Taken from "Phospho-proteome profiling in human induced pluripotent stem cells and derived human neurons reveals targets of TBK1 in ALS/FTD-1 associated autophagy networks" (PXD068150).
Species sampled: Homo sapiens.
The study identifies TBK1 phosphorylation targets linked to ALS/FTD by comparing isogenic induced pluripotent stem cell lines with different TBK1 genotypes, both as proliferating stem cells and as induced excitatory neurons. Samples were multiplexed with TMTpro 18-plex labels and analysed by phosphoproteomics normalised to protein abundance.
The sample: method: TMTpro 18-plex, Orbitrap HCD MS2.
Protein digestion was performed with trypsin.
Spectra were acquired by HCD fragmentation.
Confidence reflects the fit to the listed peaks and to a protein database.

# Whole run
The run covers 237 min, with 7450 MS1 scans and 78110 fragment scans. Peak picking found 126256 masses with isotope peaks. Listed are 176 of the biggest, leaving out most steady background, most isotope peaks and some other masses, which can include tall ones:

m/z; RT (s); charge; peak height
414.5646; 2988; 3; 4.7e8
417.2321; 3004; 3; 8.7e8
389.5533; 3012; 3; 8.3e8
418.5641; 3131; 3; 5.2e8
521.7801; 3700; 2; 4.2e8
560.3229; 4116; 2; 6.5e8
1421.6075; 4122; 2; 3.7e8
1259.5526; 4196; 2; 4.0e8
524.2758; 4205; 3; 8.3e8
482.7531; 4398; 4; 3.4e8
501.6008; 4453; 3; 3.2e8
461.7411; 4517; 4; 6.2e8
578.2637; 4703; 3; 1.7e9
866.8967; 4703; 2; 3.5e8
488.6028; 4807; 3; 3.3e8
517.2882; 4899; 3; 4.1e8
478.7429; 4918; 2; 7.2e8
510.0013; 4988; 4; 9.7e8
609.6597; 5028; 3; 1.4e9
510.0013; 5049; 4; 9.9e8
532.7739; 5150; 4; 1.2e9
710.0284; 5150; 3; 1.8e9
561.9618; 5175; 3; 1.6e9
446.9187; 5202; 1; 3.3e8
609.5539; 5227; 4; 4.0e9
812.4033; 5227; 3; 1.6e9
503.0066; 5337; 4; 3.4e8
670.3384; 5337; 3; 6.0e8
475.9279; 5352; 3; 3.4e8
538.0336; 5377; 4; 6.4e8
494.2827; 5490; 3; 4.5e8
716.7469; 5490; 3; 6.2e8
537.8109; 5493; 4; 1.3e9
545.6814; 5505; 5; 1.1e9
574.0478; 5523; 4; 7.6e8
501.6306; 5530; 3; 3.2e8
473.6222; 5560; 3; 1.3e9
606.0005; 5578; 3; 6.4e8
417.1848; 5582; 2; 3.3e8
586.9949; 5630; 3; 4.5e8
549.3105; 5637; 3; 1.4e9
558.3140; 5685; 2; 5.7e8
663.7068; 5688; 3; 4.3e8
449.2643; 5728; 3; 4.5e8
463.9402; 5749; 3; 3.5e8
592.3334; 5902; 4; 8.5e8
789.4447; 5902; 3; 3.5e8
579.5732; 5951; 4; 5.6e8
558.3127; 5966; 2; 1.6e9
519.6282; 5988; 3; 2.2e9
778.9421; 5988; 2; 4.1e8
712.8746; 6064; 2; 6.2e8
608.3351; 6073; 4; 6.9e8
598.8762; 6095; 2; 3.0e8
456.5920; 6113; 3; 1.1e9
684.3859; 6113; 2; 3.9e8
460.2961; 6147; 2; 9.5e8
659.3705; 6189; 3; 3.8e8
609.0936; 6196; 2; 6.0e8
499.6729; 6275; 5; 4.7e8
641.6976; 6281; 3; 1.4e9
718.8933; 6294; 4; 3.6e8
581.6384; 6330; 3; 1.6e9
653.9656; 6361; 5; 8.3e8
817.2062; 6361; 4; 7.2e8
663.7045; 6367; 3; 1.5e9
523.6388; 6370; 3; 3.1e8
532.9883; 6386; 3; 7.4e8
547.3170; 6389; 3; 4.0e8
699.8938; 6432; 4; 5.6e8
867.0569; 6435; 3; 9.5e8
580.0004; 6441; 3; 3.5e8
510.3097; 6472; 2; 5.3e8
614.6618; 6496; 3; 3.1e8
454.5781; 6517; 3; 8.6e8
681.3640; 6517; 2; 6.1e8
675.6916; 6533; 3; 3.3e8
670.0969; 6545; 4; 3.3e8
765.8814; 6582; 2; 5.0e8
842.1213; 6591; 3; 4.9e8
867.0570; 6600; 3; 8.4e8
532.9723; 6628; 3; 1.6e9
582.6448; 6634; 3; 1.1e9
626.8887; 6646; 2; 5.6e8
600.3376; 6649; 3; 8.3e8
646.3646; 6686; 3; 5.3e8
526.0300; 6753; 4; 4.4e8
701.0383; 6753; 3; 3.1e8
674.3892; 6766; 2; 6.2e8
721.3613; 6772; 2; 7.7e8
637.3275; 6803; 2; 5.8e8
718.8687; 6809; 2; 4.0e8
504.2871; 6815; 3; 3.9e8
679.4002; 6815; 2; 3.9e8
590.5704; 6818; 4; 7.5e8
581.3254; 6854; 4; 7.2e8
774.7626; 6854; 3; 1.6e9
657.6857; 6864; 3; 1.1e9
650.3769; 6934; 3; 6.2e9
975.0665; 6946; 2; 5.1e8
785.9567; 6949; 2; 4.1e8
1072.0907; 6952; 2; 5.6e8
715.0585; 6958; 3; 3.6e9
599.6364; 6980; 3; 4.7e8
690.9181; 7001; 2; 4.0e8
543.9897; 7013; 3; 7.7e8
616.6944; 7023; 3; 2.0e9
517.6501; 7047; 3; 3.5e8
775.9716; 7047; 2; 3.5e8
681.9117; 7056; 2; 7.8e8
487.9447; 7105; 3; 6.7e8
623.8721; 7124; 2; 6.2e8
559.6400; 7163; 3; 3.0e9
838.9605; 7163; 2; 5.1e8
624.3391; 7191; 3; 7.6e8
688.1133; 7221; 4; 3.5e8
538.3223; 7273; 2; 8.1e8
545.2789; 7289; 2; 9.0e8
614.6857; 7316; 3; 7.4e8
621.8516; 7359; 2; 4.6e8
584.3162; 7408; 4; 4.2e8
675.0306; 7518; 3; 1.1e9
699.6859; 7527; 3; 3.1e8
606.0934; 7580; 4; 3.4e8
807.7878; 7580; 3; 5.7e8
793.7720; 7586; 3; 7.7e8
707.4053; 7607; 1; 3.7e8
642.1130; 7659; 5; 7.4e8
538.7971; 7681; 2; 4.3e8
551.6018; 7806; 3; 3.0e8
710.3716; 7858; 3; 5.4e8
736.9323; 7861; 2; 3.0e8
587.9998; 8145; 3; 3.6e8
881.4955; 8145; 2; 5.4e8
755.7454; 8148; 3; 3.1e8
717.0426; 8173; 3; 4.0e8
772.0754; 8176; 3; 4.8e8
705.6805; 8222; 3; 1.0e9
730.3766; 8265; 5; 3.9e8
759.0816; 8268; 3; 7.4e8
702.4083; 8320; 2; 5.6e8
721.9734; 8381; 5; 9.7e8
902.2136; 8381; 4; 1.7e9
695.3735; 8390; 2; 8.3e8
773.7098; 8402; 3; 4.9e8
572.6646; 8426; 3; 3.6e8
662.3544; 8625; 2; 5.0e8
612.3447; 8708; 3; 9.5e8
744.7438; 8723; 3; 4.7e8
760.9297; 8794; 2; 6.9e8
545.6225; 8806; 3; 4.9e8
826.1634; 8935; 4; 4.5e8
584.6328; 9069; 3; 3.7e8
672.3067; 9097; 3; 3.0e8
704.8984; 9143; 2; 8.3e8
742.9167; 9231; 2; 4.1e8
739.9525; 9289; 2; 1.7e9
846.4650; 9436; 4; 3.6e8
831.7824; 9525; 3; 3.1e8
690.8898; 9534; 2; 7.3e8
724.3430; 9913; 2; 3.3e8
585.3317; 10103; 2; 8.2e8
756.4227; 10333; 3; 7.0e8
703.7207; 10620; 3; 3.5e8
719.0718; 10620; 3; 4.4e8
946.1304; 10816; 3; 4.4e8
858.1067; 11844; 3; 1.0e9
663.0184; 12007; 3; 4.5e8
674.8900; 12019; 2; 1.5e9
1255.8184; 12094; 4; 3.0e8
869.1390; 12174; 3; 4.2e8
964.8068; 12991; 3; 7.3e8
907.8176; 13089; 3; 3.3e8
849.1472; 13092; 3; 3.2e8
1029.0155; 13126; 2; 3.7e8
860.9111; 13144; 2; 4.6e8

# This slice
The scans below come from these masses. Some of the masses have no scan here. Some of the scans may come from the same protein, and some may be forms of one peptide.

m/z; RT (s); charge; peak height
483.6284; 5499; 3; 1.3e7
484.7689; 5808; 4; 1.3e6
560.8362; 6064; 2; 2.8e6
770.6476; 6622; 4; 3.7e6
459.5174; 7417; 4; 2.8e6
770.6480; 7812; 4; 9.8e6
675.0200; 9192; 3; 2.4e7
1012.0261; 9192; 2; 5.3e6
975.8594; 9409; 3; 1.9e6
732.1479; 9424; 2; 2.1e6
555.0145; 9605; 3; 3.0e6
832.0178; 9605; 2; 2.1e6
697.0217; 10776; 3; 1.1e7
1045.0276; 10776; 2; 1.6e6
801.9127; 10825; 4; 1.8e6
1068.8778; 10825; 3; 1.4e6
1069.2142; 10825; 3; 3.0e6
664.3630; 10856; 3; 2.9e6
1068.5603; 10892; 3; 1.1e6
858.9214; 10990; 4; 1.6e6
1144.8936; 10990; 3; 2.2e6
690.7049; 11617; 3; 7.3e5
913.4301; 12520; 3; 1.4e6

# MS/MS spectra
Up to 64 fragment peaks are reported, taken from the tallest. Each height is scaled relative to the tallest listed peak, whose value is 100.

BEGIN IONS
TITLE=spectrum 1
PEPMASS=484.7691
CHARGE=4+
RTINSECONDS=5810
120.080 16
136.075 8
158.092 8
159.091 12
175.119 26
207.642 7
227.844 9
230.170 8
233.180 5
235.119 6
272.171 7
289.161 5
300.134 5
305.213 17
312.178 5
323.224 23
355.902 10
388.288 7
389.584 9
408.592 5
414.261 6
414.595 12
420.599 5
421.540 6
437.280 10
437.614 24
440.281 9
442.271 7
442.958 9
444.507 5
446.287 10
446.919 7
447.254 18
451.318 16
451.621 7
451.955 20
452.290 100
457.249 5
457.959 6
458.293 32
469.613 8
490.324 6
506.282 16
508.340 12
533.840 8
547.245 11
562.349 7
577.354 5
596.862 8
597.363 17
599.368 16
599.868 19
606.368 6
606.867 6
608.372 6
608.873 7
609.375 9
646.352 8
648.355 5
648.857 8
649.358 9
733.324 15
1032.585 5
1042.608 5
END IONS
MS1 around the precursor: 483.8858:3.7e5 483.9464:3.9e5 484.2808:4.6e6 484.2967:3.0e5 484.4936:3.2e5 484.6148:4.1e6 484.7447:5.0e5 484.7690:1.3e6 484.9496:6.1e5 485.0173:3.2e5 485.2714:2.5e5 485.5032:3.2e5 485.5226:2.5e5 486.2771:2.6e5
What each peak is:
y1-NH3	158.092
imm. W	159.091
y1	175.119
y2	289.161
intact tag	305.213
b3 2+	490.324
b4 2+	533.840
y4	547.245
y5	733.324
Best hit: (tmtpro)-LK(tmtpro)ESHWEENR
Confidence: high
Not ruled out: nothing close
Protein: Protein SCAF11 (SCAF11, Q99590)

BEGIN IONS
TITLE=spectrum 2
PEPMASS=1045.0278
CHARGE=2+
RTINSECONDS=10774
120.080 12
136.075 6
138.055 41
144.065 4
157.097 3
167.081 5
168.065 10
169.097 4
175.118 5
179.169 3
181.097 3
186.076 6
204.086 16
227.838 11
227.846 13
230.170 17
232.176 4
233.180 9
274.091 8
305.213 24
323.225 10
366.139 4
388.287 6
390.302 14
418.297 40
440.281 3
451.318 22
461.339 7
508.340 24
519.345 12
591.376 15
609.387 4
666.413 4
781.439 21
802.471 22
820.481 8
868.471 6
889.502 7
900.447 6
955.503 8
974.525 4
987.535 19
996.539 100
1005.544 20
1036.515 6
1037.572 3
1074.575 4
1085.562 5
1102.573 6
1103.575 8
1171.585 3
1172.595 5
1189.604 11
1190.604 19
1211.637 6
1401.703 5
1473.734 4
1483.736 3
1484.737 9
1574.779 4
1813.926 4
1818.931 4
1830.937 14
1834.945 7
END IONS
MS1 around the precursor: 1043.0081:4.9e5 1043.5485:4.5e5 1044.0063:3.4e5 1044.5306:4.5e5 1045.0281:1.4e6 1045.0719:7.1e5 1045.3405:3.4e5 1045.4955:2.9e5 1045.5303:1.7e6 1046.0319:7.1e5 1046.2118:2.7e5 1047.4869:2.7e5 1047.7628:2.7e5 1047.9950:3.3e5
What each peak is:
imm. F	120.080
intact tag	305.213
a1	390.302
b1	418.297
y1	451.318
y2	508.340
b2	519.345
y3-H3PO4	591.376
b3	666.413
b4	781.439
y5-H3PO4	802.471
b5	868.471
y6-H3PO4	889.502
y5	900.447
b6	955.503
precursor-NH3 2+	1036.515
a7	1074.575
b7	1102.573
b7 iso1	1103.575
b8-H2O	1171.585
b8	1189.604
b11-H3PO4	1483.736
Best hit: (tmtpro)-LTFDSSFSPNT(ph)GK(tmtpro)
Confidence: high
Not ruled out: nothing close
Protein: Non-selective voltage-gated ion channel VDAC1 (VDAC1, P21796)

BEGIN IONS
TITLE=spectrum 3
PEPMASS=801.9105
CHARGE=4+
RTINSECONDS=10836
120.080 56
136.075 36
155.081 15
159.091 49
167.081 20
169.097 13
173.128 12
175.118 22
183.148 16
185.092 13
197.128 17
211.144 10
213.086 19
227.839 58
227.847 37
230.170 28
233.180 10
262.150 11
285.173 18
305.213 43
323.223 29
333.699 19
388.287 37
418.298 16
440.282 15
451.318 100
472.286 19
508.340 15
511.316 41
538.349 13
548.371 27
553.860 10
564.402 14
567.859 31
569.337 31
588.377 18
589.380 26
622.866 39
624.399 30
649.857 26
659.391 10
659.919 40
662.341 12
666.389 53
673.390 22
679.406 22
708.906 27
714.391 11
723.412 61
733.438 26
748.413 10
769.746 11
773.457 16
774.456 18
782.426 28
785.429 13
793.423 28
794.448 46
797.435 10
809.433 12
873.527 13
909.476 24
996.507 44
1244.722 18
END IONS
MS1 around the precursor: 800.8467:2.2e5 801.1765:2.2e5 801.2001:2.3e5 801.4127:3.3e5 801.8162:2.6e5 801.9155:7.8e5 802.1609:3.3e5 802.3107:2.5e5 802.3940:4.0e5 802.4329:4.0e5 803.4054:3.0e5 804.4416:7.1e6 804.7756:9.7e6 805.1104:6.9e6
What each peak is:
imm. W	159.091
y1	175.118
y2	262.150
y5 2+	285.173
intact tag	305.213
y6 2+	333.699
y4	472.286
b5-H3PO4 2+	511.316
b6-H3PO4 2+	567.859
y5	569.337
b7-H3PO4 2+	624.399
b8-H3PO4 2+	659.919
y6	666.389
b7 2+	673.390
b8 2+	708.906
y7	723.412
b9-H3PO4 2+	733.438
b9 2+	782.426
y8	794.448
y9	909.476
y10	996.507
Best hit: (tmtpro)-K(tmtpro)AS(ph)GSLLAM(ox)WN(deam)GSSLSDAGPPPISR
Confidence: high
Not ruled out: nothing close
Protein: Pleckstrin homology-like domain family B member 2 (PHLDB2, Q86SQ0)

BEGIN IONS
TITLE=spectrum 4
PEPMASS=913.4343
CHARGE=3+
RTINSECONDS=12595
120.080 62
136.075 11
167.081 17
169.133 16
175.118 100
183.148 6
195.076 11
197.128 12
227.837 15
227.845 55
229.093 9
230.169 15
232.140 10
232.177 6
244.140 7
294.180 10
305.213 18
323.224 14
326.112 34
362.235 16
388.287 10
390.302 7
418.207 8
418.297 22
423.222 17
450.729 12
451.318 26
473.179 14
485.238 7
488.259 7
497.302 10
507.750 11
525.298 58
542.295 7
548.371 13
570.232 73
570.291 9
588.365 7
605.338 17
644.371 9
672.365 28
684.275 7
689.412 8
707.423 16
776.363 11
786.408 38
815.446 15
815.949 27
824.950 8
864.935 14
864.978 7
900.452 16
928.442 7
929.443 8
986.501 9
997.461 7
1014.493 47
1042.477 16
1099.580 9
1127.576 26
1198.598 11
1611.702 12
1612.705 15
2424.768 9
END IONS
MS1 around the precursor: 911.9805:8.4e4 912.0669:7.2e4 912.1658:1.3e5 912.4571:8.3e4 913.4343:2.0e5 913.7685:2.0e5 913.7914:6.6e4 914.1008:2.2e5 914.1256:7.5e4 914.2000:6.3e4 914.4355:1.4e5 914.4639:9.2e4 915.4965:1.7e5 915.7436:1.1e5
What each peak is:
imm. F	120.080
imm. Y	136.075
PV-CO internal	169.133
y1	175.118
PV internal	197.128
NN internal	229.093
PPV internal	294.180
intact tag	305.213
y2	326.112
b1	362.235
PPVE internal	423.222
y3	473.179
a2	497.302
b2	525.298
y4	570.232
PPVEF internal	570.291
a3	644.371
b3	672.365
y5	684.275
b4	786.408
b5	900.452
a6	986.501
b6-NH3	997.461
b6	1014.493
a7	1099.580
b7	1127.576
y13	1611.702
y13 iso1	1612.705
Best hit: (tmtpro)-GYFNNNIPPVEFTQENPFC(triox)R
Confidence: high
Not ruled out: nothing close
Protein: Nucleoporin p54 (NUP54, Q7Z3B4)

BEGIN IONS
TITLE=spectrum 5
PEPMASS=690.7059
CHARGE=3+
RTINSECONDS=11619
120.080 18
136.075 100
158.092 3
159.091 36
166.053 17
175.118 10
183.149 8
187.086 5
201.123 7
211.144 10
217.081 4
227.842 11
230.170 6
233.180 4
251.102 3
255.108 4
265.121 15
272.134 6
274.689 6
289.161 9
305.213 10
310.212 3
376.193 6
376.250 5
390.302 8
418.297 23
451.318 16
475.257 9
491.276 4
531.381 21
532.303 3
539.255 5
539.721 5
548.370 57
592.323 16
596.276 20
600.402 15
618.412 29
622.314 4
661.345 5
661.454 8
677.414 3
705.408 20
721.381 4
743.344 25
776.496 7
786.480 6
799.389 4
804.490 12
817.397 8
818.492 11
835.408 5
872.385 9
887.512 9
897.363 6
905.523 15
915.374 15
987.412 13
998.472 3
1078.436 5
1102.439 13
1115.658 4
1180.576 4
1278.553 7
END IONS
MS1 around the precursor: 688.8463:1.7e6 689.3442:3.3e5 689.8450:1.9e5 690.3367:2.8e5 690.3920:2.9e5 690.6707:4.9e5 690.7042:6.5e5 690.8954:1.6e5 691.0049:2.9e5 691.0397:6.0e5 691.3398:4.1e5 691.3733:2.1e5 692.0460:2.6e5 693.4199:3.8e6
What each peak is:
imm. Y	136.075
y2 2+	274.689
intact tag	305.213
b1	376.250
y1	451.318
b3-H3PO4	532.303
y2	548.370
b4-H3PO4	661.345
y3	661.454
b6-H3PO4	835.408
b6-H2O	915.374
b7-H3PO4	998.472
b7-H2O	1078.436
b9-H2O	1278.553
Best hit: (tmtpro)-ASS(ph)ESSYLSILPK(tmtpro)
Confidence: low
Not ruled out: (tmtpro)-AS(ph)SESSYLSILPK(tmtpro) [very low]; (tmtpro)-ASSES(ph)SYLSILPK(tmtpro) [very low]
Protein: Pleckstrin homology-like domain family B member 2 (PHLDB2, Q86SQ0)

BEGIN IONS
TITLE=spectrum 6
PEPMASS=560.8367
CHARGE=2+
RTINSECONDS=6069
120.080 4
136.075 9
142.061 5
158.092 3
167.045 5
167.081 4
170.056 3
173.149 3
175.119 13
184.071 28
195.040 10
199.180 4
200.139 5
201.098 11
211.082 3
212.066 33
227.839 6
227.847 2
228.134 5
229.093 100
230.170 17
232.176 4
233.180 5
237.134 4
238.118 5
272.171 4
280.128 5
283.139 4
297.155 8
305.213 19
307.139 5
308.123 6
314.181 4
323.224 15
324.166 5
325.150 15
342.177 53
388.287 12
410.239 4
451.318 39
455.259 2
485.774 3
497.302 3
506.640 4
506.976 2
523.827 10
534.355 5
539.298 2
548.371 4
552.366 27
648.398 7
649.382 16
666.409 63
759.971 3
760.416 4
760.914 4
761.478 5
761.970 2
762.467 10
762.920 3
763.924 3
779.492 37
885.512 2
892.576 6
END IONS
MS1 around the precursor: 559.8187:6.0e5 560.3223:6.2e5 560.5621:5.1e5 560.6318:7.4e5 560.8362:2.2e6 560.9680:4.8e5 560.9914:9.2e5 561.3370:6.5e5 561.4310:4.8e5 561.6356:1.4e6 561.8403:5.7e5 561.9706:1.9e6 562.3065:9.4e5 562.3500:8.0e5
What each peak is:
NL-CO internal	200.139
a2	201.098
b2-H2O	211.082
b2-NH3	212.066
NL internal	228.134
b2	229.093
intact tag	305.213
a3	314.181
b3-H2O	324.166
b3-NH3	325.150
b3	342.177
y1	451.318
b4	455.259
y2-H2O	534.355
y2	552.366
y3-H2O	648.398
y3-NH3	649.382
y3	666.409
y4-H2O	761.478
y4-NH3	762.467
y4	779.492
y5	892.576
Best hit: NNLLNTK(tmtpro)
Confidence: very high
Not ruled out: nothing close
Protein: Protein SCAF11 (SCAF11, Q99590)

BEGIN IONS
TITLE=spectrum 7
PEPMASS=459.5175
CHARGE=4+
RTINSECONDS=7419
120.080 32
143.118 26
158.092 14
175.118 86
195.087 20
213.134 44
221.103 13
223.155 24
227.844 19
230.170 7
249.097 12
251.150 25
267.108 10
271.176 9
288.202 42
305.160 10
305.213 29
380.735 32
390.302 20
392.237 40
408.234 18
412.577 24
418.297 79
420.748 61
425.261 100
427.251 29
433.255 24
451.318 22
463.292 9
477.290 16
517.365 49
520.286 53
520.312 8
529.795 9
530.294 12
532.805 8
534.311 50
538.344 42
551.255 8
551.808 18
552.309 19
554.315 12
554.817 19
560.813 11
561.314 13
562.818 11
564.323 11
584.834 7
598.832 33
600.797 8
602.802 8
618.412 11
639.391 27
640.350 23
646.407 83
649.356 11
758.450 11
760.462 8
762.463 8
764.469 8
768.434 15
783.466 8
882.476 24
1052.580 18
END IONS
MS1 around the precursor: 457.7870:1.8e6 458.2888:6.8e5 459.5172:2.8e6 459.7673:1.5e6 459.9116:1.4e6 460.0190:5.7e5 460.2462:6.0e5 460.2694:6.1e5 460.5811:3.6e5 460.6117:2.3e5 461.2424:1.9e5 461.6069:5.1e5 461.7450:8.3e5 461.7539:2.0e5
What each peak is:
y1-NH3	158.092
y1	175.118
HG internal	195.087
y3 2+	213.134
IH-CO internal	223.155
EH-H2O internal	249.097
IH internal	251.150
EH internal	267.108
y2-NH3	271.176
y2	288.202
intact tag	305.213
a1	390.302
b4 2+	392.237
y3-NH3	408.234
b1	418.297
b5 2+	420.748
y3	425.261
b6 2+	477.290
b2	517.365
b7 2+	534.311
y4	538.344
b12 3+	554.315
b8 2+	598.832
a3	618.412
y5	639.391
b9-H2O 2+	640.350
b3	646.407
b9 2+	649.356
y6	768.434
b4	783.466
y7	882.476
y9	1052.580
Best hit: (tmtpro)-LVEHGLNETIHIR
Confidence: very high
Not ruled out: nothing close
Protein: Nucleoporin p54 (NUP54, Q7Z3B4)

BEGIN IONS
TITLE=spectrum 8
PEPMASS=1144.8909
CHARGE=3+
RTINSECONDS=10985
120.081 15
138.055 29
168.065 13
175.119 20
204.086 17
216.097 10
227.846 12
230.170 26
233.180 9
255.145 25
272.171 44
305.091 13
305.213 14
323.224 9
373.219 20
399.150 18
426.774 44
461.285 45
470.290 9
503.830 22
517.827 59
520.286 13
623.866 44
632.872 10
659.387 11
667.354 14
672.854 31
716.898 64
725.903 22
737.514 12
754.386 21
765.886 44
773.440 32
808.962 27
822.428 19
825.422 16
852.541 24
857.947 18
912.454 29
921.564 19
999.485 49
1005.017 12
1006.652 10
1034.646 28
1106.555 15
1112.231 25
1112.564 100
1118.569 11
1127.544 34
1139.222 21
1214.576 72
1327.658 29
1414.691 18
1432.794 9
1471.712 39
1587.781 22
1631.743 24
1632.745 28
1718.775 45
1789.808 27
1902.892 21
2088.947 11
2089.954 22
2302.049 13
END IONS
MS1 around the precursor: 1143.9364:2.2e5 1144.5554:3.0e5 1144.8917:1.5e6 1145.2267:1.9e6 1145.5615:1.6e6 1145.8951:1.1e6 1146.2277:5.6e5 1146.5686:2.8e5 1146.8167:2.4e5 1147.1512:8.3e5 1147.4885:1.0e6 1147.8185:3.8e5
What each peak is:
imm. F	120.081
y1	175.119
SQ internal	216.097
y2-NH3	255.145
y2	272.171
SC(cam)G internal	305.091
intact tag	305.213
y3	373.219
PDAD internal	399.150
b2 2+	426.774
b3-H3PO4 2+	461.285
b4-H3PO4 2+	517.827
y4	520.286
b6-H3PO4 2+	623.866
b7-H3PO4 2+	659.387
y5	667.354
b6 2+	672.854
b8-H3PO4 2+	716.898
b1	737.514
y6	754.386
b8 2+	765.886
b9-H3PO4 2+	773.440
b10-H3PO4 2+	808.962
b9 2+	822.428
y7	825.422
b2	852.541
b10 2+	857.947
y8	912.454
b3-H3PO4	921.564
y9	999.485
b4-H3PO4	1034.646
precursor-H3PO4 3+	1112.231
y10	1127.544
precursor-NH3 3+	1139.222
y11	1214.576
y12	1327.658
y13	1414.691
b8-H3PO4	1432.794
y14	1471.712
y15	1631.743
y15 iso1	1632.745
y16	1718.775
y17	1789.808
y18	1902.892
y20	2088.947
y20 iso1	2089.954
Best hit: (tmtpro)-K(tmtpro)DS(ph)LPDADLASC(cam)GSLSQSSASFFTPR
Confidence: very high
Not ruled out: nothing close
Protein: Pleckstrin homology-like domain family B member 2 (PHLDB2, Q86SQ0)

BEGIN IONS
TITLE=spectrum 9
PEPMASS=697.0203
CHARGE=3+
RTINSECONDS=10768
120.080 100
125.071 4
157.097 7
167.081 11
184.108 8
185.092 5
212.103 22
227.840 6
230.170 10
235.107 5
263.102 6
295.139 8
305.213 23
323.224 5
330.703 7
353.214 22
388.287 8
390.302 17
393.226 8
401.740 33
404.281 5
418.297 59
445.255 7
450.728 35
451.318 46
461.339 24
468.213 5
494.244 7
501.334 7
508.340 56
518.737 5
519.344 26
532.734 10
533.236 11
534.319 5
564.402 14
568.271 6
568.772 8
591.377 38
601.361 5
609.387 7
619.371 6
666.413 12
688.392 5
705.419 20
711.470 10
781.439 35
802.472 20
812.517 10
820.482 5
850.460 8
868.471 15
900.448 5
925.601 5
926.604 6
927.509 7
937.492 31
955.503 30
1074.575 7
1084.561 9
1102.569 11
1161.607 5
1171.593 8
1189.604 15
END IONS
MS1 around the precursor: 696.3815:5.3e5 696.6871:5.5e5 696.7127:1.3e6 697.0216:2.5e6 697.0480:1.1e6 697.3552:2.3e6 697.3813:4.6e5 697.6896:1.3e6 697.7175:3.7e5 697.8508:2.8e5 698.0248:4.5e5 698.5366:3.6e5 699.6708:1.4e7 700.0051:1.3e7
The same neutral mass as scan 2, in a different charge state and at about the same time. The peaks in common include that scan's b4, b5, b6, b7, b8, y1, y2 and y5.
What each peak is:
imm. F	120.080
SP-CO internal	157.097
SP-H2O internal	167.081
PN-CO internal	184.108
SP internal	185.092
PN internal	212.103
SF internal	235.107
FD internal	263.102
intact tag	305.213
y4-H3PO4 2+	353.214
a1	390.302
y5-H3PO4 2+	401.740
b1	418.297
y6-H3PO4 2+	445.255
y5 2+	450.728
y1	451.318
y6 2+	494.244
b2-H2O	501.334
y2	508.340
b2	519.344
y3-H3PO4	591.377
b3	666.413
y4-H3PO4	705.419
b4	781.439
y5-H3PO4	802.472
b5-H2O	850.460
b5	868.471
y5	900.448
a6	927.509
b6-H2O	937.492
b6	955.503
a7	1074.575
b7-H2O	1084.561
b7	1102.569
a8	1161.607
b8-H2O	1171.593
b8	1189.604
Best hit: (tmtpro)-LTFDSSFSPNT(ph)GK(tmtpro)
Confidence: very high
Not ruled out: nothing close
Protein: Non-selective voltage-gated ion channel VDAC1 (VDAC1, P21796)

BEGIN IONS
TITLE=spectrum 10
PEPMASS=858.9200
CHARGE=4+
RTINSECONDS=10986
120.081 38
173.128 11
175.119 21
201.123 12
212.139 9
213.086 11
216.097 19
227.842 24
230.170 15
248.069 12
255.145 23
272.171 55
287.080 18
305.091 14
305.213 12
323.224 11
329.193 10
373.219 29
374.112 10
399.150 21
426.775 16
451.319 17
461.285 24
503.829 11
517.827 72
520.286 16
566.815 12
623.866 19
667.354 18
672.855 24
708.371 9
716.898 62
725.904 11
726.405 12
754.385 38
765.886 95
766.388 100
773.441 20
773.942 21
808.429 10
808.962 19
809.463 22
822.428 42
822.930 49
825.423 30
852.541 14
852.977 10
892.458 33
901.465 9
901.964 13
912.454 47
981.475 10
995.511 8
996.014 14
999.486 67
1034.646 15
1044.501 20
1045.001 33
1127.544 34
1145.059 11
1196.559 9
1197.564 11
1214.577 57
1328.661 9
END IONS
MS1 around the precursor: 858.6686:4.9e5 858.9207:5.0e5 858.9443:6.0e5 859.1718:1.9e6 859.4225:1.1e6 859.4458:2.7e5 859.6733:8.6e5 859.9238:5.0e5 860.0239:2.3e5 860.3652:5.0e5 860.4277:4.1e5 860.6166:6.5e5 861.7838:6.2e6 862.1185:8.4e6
Same neutral mass as scan 8, in a different charge state and at about the same time. Shared peaks include that scan's y4, y5, y6, y7, y8, y9, y10 and y11.
What each peak is:
imm. F	120.081
SL-CO internal	173.128
y1	175.119
SL internal	201.123
PD internal	213.086
SQ internal	216.097
SC(cam) internal	248.069
y2-NH3	255.145
y2	272.171
SC(cam)G-H2O internal	287.080
SC(cam)G internal	305.091
intact tag	305.213
y3	373.219
PDAD internal	399.150
b2 2+	426.775
b3-H3PO4 2+	461.285
b4-H3PO4 2+	517.827
y4	520.286
b4 2+	566.815
b6-H3PO4 2+	623.866
y5	667.354
b6 2+	672.855
b7 2+	708.371
b8-H3PO4 2+	716.898
y6	754.385
b8 2+	765.886
b8 2+ iso1	766.388
b9-H3PO4 2+	773.441
b9-H3PO4 2+ iso1	773.942
b10-H3PO4 2+	808.962
b10-H3PO4 2+ iso1	809.463
b9 2+	822.428
b9 2+ iso1	822.930
y7	825.423
b2	852.541
b11-H2O 2+	892.458
b11 2+	901.465
b11 2+ iso1	901.964
y8	912.454
b12 2+	981.475
y9	999.486
b4-H3PO4	1034.646
b14-H2O 2+	1044.501
b14-H2O 2+ iso1	1045.001
y10	1127.544
b16-NH3 2+	1145.059
y11-H2O	1196.559
y11-H2O iso1	1197.564
y11	1214.577
Best hit: (tmtpro)-K(tmtpro)DS(ph)LPDADLASC(cam)GSLSQSSASFFTPR
Confidence: very high
Not ruled out: nothing close
Protein: Pleckstrin homology-like domain family B member 2 (PHLDB2, Q86SQ0)

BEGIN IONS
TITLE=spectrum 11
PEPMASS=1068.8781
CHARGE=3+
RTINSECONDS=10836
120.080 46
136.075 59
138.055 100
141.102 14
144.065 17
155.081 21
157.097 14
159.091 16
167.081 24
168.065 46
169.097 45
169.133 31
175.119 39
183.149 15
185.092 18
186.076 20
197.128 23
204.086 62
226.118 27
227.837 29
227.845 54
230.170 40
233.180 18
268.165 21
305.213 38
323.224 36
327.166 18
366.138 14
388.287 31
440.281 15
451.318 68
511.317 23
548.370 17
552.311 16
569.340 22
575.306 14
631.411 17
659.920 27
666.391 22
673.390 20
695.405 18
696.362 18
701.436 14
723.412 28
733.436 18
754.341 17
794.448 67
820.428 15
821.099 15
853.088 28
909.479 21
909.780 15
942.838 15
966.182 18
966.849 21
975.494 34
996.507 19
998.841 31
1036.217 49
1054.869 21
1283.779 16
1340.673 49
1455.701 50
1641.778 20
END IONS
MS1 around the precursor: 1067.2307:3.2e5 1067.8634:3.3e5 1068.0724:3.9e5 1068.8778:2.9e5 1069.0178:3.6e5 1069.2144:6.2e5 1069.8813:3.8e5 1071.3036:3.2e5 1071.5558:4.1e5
The same neutral mass as scan 3, in a different charge state and at about the same time. The peaks in common include scan 3's b7 2+, y1, y5, y6, y7, y8, y9 and y10.
What each peak is:
imm. W	159.091
y1	175.119
AGP internal	226.118
intact tag	305.213
b5-H3PO4 2+	511.317
y5-NH3	552.311
y5	569.340
b8-H3PO4 2+	659.920
y6	666.391
b7 2+	673.390
y7	723.412
b9-H3PO4 2+	733.436
y8	794.448
y9	909.479
y10	996.507
precursor-H3PO4 3+	1036.217
y14	1340.673
y15	1455.701
y16	1641.778
Best hit: (tmtpro)-K(tmtpro)AS(ph)GSLLAM(ox)WN(deam)GSSLSDAGPPPISR
Confidence: high
Not ruled out: nothing close
Protein: Pleckstrin homology-like domain family B member 2 (PHLDB2, Q86SQ0)

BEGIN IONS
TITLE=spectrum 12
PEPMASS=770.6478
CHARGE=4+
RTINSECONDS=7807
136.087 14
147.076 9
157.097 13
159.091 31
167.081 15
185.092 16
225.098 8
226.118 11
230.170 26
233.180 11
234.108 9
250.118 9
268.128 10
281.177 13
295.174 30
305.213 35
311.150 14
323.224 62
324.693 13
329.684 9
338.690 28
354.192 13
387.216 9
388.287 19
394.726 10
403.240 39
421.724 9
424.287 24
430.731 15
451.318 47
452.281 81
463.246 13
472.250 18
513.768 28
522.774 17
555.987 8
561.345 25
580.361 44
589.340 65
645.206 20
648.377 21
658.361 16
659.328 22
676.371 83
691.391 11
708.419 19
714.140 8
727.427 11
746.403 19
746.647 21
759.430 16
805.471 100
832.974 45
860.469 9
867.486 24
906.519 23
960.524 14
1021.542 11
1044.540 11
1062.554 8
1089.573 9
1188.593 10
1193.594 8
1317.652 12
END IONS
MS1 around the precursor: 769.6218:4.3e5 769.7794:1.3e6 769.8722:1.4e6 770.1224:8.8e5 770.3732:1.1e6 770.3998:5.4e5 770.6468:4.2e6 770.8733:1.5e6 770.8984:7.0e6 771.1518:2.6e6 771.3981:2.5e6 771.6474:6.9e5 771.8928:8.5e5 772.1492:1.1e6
What each peak is:
SP-CO internal	157.097
imm. W	159.091
SP-H2O internal	167.081
SP internal	185.092
HS internal	225.098
PQ internal	226.118
b2 2+	295.174
intact tag	305.213
b3-H2O 2+	329.684
b3 2+	338.690
b4 2+	387.216
y4-NH3 2+	394.726
y4 2+	403.240
b5-H2O 2+	421.724
a1	424.287
b5 2+	430.731
y1	451.318
b1	452.281
b6-H2O 2+	472.250
b7-H2O 2+	522.774
a2	561.345
y2	580.361
b2	589.340
a3	648.377
b3-H2O	658.361
b9-H3PO4 2+	659.328
b3	676.371
y3-NH3	691.391
y3	708.419
y7 2+	727.427
PNK(tmtpro)D internal	759.430
y4	805.471
y9 2+	832.974
y10-H3PO4 2+	867.486
y5	906.519
y11-H3PO4 2+	960.524
y6	1021.542
b7-H2O	1044.540
b7	1062.554
y15-H2O 2+	1193.594
b9-H3PO4	1317.652
Best hit: (tmtpro)-FHSPSTTWS(ph)PNK(tmtpro)DTPQEK(tmtpro)
Confidence: high
Not ruled out: nothing close
Protein: Protein SCAF11 (SCAF11, Q99590)

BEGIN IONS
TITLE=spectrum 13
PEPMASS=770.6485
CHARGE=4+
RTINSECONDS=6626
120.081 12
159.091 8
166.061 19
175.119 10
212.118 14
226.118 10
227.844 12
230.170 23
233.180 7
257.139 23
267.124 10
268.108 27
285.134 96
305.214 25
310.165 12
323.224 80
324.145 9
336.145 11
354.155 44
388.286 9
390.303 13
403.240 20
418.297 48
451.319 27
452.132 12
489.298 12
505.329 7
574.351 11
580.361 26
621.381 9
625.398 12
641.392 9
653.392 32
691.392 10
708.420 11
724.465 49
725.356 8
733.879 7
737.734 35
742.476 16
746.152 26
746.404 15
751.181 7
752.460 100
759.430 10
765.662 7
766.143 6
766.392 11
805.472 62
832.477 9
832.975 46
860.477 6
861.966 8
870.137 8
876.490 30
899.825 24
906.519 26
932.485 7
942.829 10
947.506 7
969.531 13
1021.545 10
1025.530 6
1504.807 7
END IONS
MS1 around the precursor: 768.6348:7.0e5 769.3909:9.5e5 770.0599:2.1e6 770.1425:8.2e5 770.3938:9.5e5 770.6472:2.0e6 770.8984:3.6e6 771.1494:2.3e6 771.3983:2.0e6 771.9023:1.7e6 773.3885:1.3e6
Same precursor as scan 12, but 20 min earlier. A modification may sit on another residue here, which would move the fragments between the two sites. The peaks in common include that scan's y1, y2, y3, y4, y4 2+, y5, y6 and y9 2+.
What each peak is:
imm. F	120.081
imm. W	159.091
intact tag	305.214
y4 2+	403.240
y1	451.319
y2	580.361
y3-NH3	691.392
y3	708.420
b13 3+	725.356
precursor-H3PO4 4+	746.152
precursor-H3PO4 4+ iso1	746.404
PNK(tmtpro)D internal	759.430
precursor-H2O 4+	766.143
precursor-NH3 4+	766.392
y4	805.472
y9 2+	832.975
PNK(tmtpro)DT internal	860.477
y10 2+	876.490
y5	906.519
y11 2+	969.531
y6	1021.545
Best hit: (tmtpro)-FHS(ph)PSTTWSPNK(tmtpro)DTPQEK(tmtpro)
Confidence: high
Not ruled out: (tmtpro)-FHSPS(ph)TTWSPNK(tmtpro)DTPQEK(tmtpro) [very low]
Protein: Protein SCAF11 (SCAF11, Q99590)

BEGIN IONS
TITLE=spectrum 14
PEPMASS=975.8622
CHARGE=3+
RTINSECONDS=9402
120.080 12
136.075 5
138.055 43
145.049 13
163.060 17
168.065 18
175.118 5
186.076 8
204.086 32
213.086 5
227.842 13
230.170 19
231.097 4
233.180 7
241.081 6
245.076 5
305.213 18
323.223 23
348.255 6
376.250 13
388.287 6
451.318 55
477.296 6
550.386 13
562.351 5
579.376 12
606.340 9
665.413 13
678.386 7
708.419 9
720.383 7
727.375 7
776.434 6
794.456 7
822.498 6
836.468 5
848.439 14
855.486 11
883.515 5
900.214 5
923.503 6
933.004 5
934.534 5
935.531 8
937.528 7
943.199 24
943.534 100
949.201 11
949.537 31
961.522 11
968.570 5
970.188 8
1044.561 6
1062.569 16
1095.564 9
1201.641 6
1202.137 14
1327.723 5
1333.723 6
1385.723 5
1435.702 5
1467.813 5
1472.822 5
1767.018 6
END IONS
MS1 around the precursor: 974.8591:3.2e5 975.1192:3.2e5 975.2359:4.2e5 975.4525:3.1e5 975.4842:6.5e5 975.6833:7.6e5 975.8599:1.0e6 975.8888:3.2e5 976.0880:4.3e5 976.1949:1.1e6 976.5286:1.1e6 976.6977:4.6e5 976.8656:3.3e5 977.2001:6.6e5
What each peak is:
intact tag	305.213
a1	348.255
b1	376.250
y1	451.318
b2	477.296
b3	606.340
y10-H3PO4 2+	678.386
b4	720.383
y10 2+	727.375
y5	822.498
b5	848.439
y14-H3PO4 2+	883.515
y14-H2O 2+	923.503
precursor-H3PO4 3+	943.199
b6	961.522
precursor-NH3 3+	970.188
b7-H2O	1044.561
b7	1062.569
b11	1472.822
Best hit: (tmtpro)-ATENQLTPLSLPPRNS(ph)LGNSK(tmtpro)
Confidence: high
Not ruled out: (tmtpro)-ATENQLTPLSLPPRNSLGNS(ph)K(tmtpro) [very low]
Protein: Pleckstrin homology-like domain family B member 2 (PHLDB2, Q86SQ0)

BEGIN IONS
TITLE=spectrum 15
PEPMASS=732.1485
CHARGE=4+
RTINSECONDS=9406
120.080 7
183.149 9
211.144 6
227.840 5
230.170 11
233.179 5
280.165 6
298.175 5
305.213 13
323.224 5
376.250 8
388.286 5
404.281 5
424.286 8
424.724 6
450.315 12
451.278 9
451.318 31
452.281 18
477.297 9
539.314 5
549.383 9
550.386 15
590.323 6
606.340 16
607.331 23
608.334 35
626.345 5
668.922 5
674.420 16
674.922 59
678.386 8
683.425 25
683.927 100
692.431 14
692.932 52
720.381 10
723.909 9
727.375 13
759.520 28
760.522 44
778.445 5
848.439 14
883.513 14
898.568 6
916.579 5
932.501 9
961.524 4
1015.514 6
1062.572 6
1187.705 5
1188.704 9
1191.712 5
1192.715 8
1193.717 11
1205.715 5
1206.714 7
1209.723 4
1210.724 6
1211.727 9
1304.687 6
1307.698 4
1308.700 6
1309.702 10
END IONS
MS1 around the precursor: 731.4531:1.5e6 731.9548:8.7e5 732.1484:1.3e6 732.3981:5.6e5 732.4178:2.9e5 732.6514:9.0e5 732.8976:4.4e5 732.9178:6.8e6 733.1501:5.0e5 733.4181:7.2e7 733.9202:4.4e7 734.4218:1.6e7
The same neutral mass as scan 14, in a different charge state and at about the same time. A modification may sit on another residue here, which would move the fragments between the two sites. Recurring here: that scan's b2, b3, b4, b5, b6, b7, y1 and y10 2+.
What each peak is:
intact tag	305.213
b1	376.250
y1	451.318
b2	477.297
b3	606.340
y10-H3PO4 2+	678.386
b4	720.381
y10 2+	727.375
y12-H3PO4 2+	778.445
b5	848.439
y14-H3PO4 2+	883.513
y14 2+	932.501
b6	961.524
b7	1062.572
Best hit: (tmtpro)-ATENQLTPLSLPPRNSLGNS(ph)K(tmtpro)
Confidence: moderate
Not ruled out: (tmtpro)-ATENQLTPLSLPPRNS(ph)LGNSK(tmtpro) [very low]
Protein: Pleckstrin homology-like domain family B member 2 (PHLDB2, Q86SQ0)

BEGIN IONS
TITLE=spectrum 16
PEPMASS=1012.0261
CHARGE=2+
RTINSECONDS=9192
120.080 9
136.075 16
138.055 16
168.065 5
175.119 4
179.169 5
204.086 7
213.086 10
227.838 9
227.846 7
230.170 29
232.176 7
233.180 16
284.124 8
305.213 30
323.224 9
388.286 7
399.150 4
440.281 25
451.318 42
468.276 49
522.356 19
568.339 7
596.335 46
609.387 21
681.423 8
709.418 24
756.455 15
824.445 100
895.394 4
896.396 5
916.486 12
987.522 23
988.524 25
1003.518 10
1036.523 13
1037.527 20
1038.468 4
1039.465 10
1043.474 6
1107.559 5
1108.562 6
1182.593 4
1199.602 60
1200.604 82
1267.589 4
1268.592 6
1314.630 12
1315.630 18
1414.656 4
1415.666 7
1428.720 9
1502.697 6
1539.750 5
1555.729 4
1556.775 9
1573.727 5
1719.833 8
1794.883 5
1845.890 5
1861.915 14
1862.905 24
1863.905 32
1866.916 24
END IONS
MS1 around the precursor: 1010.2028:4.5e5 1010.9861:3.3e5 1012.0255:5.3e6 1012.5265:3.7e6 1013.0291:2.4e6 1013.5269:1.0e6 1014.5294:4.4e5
What each peak is:
imm. F	120.080
imm. Y	136.075
DP internal	213.086
PDA internal	284.124
intact tag	305.213
DPDA internal	399.150
a1	440.281
y1	451.318
b1	468.276
y2	522.356
a2	568.339
b2	596.335
y3	609.387
a3	681.423
b3	709.418
y4	756.455
b4	824.445
y5	916.486
y6	987.522
y6 iso1	988.524
precursor-NH3 2+	1003.518
b6	1036.523
b7	1107.559
b7 iso1	1108.562
y8	1199.602
y8 iso1	1200.604
b8	1267.589
y9	1314.630
y9 iso1	1315.630
b9	1414.656
Best hit: (tmtpro)-YQIDPDAC(cam)FSAK(tmtpro)
Confidence: very high
Not ruled out: nothing close
Protein: Non-selective voltage-gated ion channel VDAC1 (VDAC1, P21796)

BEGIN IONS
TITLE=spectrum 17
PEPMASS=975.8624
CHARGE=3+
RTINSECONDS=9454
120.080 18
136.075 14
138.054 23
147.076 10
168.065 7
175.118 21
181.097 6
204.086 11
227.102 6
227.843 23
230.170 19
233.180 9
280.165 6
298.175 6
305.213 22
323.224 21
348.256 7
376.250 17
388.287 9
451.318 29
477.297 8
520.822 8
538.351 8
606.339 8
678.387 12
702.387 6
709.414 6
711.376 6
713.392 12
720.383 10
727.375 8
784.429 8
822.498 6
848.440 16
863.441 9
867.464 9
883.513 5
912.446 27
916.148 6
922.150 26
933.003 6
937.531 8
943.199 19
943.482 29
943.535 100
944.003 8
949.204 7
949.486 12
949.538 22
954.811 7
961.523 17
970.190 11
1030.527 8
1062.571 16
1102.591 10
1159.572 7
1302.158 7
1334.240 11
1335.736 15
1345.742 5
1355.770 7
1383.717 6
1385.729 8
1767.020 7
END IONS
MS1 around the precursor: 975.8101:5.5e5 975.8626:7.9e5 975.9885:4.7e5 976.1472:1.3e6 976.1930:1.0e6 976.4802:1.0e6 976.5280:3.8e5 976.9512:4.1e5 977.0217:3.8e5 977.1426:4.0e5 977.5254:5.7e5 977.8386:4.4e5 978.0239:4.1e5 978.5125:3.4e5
Same precursor as scan 14. The peaks in common include scan 14's b3, b4, b5, b6, b7, y1, y5 and y10 2+.
What each peak is:
PLS-H2O internal	280.165
PLS internal	298.175
intact tag	305.213
a1	348.256
b1	376.250
y1	451.318
b2	477.297
y2	538.351
b3	606.339
y10-H3PO4 2+	678.387
y4	709.414
b4	720.383
y10 2+	727.375
y5	822.498
b5	848.440
y14-H3PO4 2+	883.513
precursor-H3PO4 3+	943.199
b6	961.523
precursor-NH3 3+	970.190
b7	1062.571
y10-H3PO4	1355.770
Best hit: (tmtpro)-ATENQLTPLSLPPRNS(ph)LGNSK(tmtpro)
Confidence: very high
Not ruled out: nothing close
Protein: Pleckstrin homology-like domain family B member 2 (PHLDB2, Q86SQ0)

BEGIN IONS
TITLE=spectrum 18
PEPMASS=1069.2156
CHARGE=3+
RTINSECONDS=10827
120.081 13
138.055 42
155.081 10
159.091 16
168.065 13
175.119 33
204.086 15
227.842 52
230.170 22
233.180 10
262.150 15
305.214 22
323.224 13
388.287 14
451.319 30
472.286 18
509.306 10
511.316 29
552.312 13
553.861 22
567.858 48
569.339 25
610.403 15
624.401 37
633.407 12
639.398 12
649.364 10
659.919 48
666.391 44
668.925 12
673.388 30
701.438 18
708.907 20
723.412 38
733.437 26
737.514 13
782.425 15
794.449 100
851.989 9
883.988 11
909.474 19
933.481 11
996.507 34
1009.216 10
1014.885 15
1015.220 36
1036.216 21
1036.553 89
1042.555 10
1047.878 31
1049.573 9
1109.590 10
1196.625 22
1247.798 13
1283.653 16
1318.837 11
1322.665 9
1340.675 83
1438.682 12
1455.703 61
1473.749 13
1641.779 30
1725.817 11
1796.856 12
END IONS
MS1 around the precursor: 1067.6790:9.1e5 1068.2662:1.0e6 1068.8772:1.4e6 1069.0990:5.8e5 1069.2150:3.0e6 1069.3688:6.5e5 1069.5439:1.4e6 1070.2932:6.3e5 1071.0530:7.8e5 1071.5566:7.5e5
What each peak is:
GP internal	155.081
imm. W	159.091
y1	175.119
y2	262.150
intact tag	305.214
y4	472.286
b5-H3PO4 2+	511.316
y5-NH3	552.312
b6-H3PO4 2+	567.858
y5	569.339
b7-H3PO4 2+	624.401
y6-NH3	649.364
b8-H3PO4 2+	659.919
y6	666.391
b7 2+	673.388
b8 2+	708.907
y7	723.412
b9-H3PO4 2+	733.437
b1	737.514
b9 2+	782.425
y8	794.449
b11-H3PO4 2+	883.988
y9	909.474
y10	996.507
precursor-H3PO4 3+	1036.216
precursor-H3PO4 3+ iso1	1036.553
y11	1109.590
y12	1196.625
b7-H3PO4	1247.798
y13	1283.653
b8-H3PO4	1318.837
y14-H2O	1322.665
y14	1340.675
y15-NH3	1438.682
y15	1455.703
y16	1641.779
Best hit: (tmtpro)-K(tmtpro)ASGS(ph)LLAM(ox)WN(deam)GSSLSDAGPPPISR at M+1
Confidence: high
Not ruled out: nothing close
Protein: Pleckstrin homology-like domain family B member 2 (PHLDB2, Q86SQ0)

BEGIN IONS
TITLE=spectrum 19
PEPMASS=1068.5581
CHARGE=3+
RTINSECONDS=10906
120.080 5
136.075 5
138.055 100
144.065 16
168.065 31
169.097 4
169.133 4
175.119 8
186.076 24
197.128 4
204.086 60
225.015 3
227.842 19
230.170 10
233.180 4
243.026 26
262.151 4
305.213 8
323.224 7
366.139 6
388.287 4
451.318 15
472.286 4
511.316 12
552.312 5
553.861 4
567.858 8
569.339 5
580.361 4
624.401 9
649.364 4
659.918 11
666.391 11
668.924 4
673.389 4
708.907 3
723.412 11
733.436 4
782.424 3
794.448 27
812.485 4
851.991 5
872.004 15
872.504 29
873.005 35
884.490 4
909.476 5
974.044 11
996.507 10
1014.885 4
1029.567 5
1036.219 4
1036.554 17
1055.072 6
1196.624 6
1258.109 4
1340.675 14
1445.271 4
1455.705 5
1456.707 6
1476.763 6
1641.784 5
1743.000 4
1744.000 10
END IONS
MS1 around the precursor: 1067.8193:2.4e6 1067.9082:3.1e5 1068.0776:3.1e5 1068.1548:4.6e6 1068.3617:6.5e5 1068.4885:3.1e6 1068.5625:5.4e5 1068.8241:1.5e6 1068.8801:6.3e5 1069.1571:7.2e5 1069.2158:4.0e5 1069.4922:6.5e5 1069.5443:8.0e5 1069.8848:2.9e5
Relative to scan 11, the neutral mass is about 0.96 Da lighter. Shared peaks include scan 11's y1, y5, y6, y7, y8, y9, y10 and y14.
What each peak is:
y1	175.119
y2	262.151
intact tag	305.213
y4	472.286
b5-H3PO4 2+	511.316
y5-NH3	552.312
b6-H3PO4 2+	567.858
y5	569.339
b7-H3PO4 2+	624.401
y6-NH3	649.364
b8-H3PO4 2+	659.918
y6	666.391
b7 2+	673.389
b8 2+	708.907
y7	723.412
b9-H3PO4 2+	733.436
b9 2+	782.424
y8	794.448
y9	909.476
y10	996.507
y12	1196.624
y14	1340.675
Best hit: (tmtpro)-K(tmtpro)ASGS(ph)LLAM(ox)WNGSSLSDAGPPPISR
Confidence: low
Not ruled out: (tmtpro)-K(tmtpro)AS(ph)GSLLAM(ox)WNGSSLSDAGPPPISR [very low]
Protein: Pleckstrin homology-like domain family B member 2 (PHLDB2, Q86SQ0)

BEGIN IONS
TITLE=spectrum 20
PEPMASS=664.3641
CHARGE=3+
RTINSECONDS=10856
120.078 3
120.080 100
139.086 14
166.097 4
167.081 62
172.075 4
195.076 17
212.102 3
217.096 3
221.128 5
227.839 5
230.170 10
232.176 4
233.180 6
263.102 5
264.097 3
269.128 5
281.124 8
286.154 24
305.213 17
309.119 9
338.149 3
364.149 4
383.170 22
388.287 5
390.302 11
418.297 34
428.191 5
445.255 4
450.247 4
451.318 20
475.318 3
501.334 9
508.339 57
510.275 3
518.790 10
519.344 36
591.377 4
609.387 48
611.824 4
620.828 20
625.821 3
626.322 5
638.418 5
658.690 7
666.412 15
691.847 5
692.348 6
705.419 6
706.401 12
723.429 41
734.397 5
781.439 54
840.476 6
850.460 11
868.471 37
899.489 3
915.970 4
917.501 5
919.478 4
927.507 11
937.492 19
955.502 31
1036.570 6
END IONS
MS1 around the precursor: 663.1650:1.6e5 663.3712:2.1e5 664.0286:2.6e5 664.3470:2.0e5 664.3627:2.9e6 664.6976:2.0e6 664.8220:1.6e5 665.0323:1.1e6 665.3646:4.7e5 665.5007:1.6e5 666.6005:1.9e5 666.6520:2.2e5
Against scan 9, this peptide measures about 97.97 Da lighter. The peaks in common include scan 9's b1, b2, b3, b4, b5, b6, y1 and y2. Moved by the same mass, divided by the ion's charge: scan 9's y6 2+ to 445.255.
What each peak is:
imm. F	120.080
S(-h2o)P-CO internal	139.086
S(-h2o)P internal	167.081
PN internal	212.102
FS(-h2o) internal	217.096
FD internal	263.102
S(-h2o)PN internal	281.124
intact tag	305.213
TFD internal	364.149
a1	390.302
b1	418.297
FS(-h2o)PN internal	428.191
y6 2+	445.255
y1	451.318
b2-H2O	501.334
y2	508.339
y7-NH3 2+	510.275
y7 2+	518.790
b2	519.344
y3-H2O	591.377
y3	609.387
a3	638.418
precursor-NH3 3+	658.690
b3	666.412
y4-H2O	705.419
y4-NH3	706.401
y4	723.429
b4	781.439
a5	840.476
b5-H2O	850.460
b5	868.471
a6	927.507
b6-H2O	937.492
b6	955.502
y7	1036.570
Best hit: (tmtpro)-LTFDSSFS(-h2o)PNTGK(tmtpro)
Confidence: high
Not ruled out: nothing close
Protein: Non-selective voltage-gated ion channel VDAC1 (VDAC1, P21796)

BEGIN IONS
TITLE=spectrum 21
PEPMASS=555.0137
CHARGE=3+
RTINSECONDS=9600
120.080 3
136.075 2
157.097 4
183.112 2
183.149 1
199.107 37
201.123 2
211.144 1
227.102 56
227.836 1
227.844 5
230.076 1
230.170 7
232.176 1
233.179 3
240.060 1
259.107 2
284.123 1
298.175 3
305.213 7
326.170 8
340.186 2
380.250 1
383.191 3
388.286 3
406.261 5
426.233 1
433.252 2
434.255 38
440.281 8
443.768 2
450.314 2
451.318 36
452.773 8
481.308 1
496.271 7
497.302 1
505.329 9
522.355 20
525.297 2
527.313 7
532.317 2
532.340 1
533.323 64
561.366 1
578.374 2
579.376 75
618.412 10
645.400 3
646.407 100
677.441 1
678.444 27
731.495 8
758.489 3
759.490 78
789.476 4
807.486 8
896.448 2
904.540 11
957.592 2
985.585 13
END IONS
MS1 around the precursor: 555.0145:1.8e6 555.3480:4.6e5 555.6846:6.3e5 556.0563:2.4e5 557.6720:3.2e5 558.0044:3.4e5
What each peak is:
VG internal	157.097
LP-CO internal	183.149
PE-CO internal	199.107
LP internal	211.144
PE internal	227.102
intact tag	305.213
PEV internal	326.170
LPE internal	340.186
PEVG internal	383.191
a1	406.261
b1	434.255
y6-H2O 2+	443.768
y1	451.318
y6 2+	452.773
a2	505.329
y2	522.355
b2	533.323
y3-H2O	561.366
y3	579.376
a3	618.412
b3	646.407
y4	678.444
a4	731.495
b4	759.490
y5-H2O	789.476
y5	807.486
y6	904.540
a6	957.592
b6	985.585
Best hit: (tmtpro)-EVLLPEVGAK(tmtpro)
Confidence: very high
Not ruled out: nothing close
Protein: Mannosyl-oligosaccharide glucosidase (MOGS, Q13724)

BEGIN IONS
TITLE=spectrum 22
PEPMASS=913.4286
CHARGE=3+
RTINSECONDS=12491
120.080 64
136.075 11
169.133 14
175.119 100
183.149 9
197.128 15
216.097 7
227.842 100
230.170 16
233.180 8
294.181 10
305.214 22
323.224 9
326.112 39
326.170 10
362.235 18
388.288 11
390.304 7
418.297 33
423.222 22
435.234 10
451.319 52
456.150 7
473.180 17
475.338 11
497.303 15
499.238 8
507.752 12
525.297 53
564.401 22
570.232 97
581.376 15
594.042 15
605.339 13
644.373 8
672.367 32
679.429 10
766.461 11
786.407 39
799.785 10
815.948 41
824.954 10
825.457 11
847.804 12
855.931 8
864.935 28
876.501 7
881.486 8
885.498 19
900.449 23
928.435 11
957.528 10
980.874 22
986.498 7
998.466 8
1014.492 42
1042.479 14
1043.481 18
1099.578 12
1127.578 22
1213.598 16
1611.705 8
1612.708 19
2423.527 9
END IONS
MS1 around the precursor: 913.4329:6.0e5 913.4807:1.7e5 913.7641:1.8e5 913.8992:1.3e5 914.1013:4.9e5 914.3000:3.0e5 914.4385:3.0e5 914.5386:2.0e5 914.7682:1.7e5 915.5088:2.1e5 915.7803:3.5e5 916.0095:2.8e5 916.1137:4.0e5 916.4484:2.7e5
Same precursor as scan 4, but 2 min earlier. Shared peaks include that scan's b5, b6, b7, y1, y2, y3, y4 and y13.
What each peak is:
imm. F	120.080
imm. Y	136.075
PV-CO internal	169.133
y1	175.119
PV internal	197.128
PPV internal	294.181
intact tag	305.214
y2	326.112
PVE internal	326.170
b1	362.235
PPVE internal	423.222
y3-NH3	456.150
y3	473.180
a2	497.303
b2	525.297
y4	570.232
a3	644.373
b3	672.367
b4	786.407
b5	900.449
a6	986.498
b6	1014.492
a7	1099.578
b7	1127.578
y13	1611.705
Best hit: (tmtpro)-GYFNNNIPPVEFTQENPFC(triox)R
Confidence: high
Not ruled out: nothing close
Protein: Nucleoporin p54 (NUP54, Q7Z3B4)

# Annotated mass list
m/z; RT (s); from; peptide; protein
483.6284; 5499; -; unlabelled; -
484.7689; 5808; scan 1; (tmtpro)-LK(tmtpro)ESHWEENR; SCAF11
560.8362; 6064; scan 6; NNLLNTK(tmtpro); SCAF11
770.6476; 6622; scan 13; (tmtpro)-FHS(ph)PSTTWSPNK(tmtpro)DTPQEK(tmtpro) (site uncertain); SCAF11
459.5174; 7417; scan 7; (tmtpro)-LVEHGLNETIHIR; NUP54
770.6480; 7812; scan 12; (tmtpro)-FHSPSTTWS(ph)PNK(tmtpro)DTPQEK(tmtpro); SCAF11
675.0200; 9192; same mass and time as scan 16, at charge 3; (tmtpro)-YQIDPDAC(cam)FSAK(tmtpro); VDAC1
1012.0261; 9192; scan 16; (tmtpro)-YQIDPDAC(cam)FSAK(tmtpro); VDAC1
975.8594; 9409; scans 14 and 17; (tmtpro)-ATENQLTPLSLPPRNS(ph)LGNSK(tmtpro); PHLDB2
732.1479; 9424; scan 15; (tmtpro)-ATENQLTPLSLPPRNSLGNS(ph)K(tmtpro) (site uncertain); PHLDB2
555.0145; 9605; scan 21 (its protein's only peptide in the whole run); (tmtpro)-EVLLPEVGAK(tmtpro); MOGS (rests on one peptide)
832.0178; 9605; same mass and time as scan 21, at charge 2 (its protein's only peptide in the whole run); (tmtpro)-EVLLPEVGAK(tmtpro); MOGS (rests on one peptide)
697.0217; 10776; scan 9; (tmtpro)-LTFDSSFSPNT(ph)GK(tmtpro); VDAC1
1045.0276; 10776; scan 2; (tmtpro)-LTFDSSFSPNT(ph)GK(tmtpro); VDAC1
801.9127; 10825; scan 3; (tmtpro)-K(tmtpro)AS(ph)GSLLAM(ox)WN(deam)GSSLSDAGPPPISR; PHLDB2
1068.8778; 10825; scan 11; (tmtpro)-K(tmtpro)AS(ph)GSLLAM(ox)WN(deam)GSSLSDAGPPPISR; PHLDB2
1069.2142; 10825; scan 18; (tmtpro)-K(tmtpro)ASGS(ph)LLAM(ox)WN(deam)GSSLSDAGPPPISR at M+1; PHLDB2
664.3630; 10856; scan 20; (tmtpro)-LTFDSSFS(-h2o)PNTGK(tmtpro); VDAC1
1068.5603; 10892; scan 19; (tmtpro)-K(tmtpro)ASGS(ph)LLAM(ox)WNGSSLSDAGPPPISR (site uncertain); PHLDB2
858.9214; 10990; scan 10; (tmtpro)-K(tmtpro)DS(ph)LPDADLASC(cam)GSLSQSSASFFTPR; PHLDB2
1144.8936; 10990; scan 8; (tmtpro)-K(tmtpro)DS(ph)LPDADLASC(cam)GSLSQSSASFFTPR; PHLDB2
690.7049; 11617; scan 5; (tmtpro)-ASS(ph)ESSYLSILPK(tmtpro) (site uncertain); PHLDB2
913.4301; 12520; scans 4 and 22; (tmtpro)-GYFNNNIPPVEFTQENPFC(triox)R; NUP54

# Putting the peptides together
- Scans 1, 6, 12 and 13: 3 peptides of Protein SCAF11 (SCAF11, Q99590). These scans cover residues 670-676, 794-811 and 1042-1051 of its 1463 residues.
- Scans 2, 9, 16 and 20: 2 peptides of Non-selective voltage-gated ion channel VDAC1 (VDAC1, P21796). These scans cover residues 97-109 and 225-236 of its 283 residues.
- Scans 3, 5, 8, 10, 11, 14, 15, 17, 18 and 19: 4 peptides of Pleckstrin homology-like domain family B member 2 (PHLDB2, Q86SQ0). These scans cover residues 171-195, 262-282, 511-536 and 561-573 of its 1253 residues.
- Scans 4, 7 and 22: 2 peptides of Nucleoporin p54 (NUP54, Q7Z3B4). These scans cover residues 153-172 and 490-502 of its 507 residues.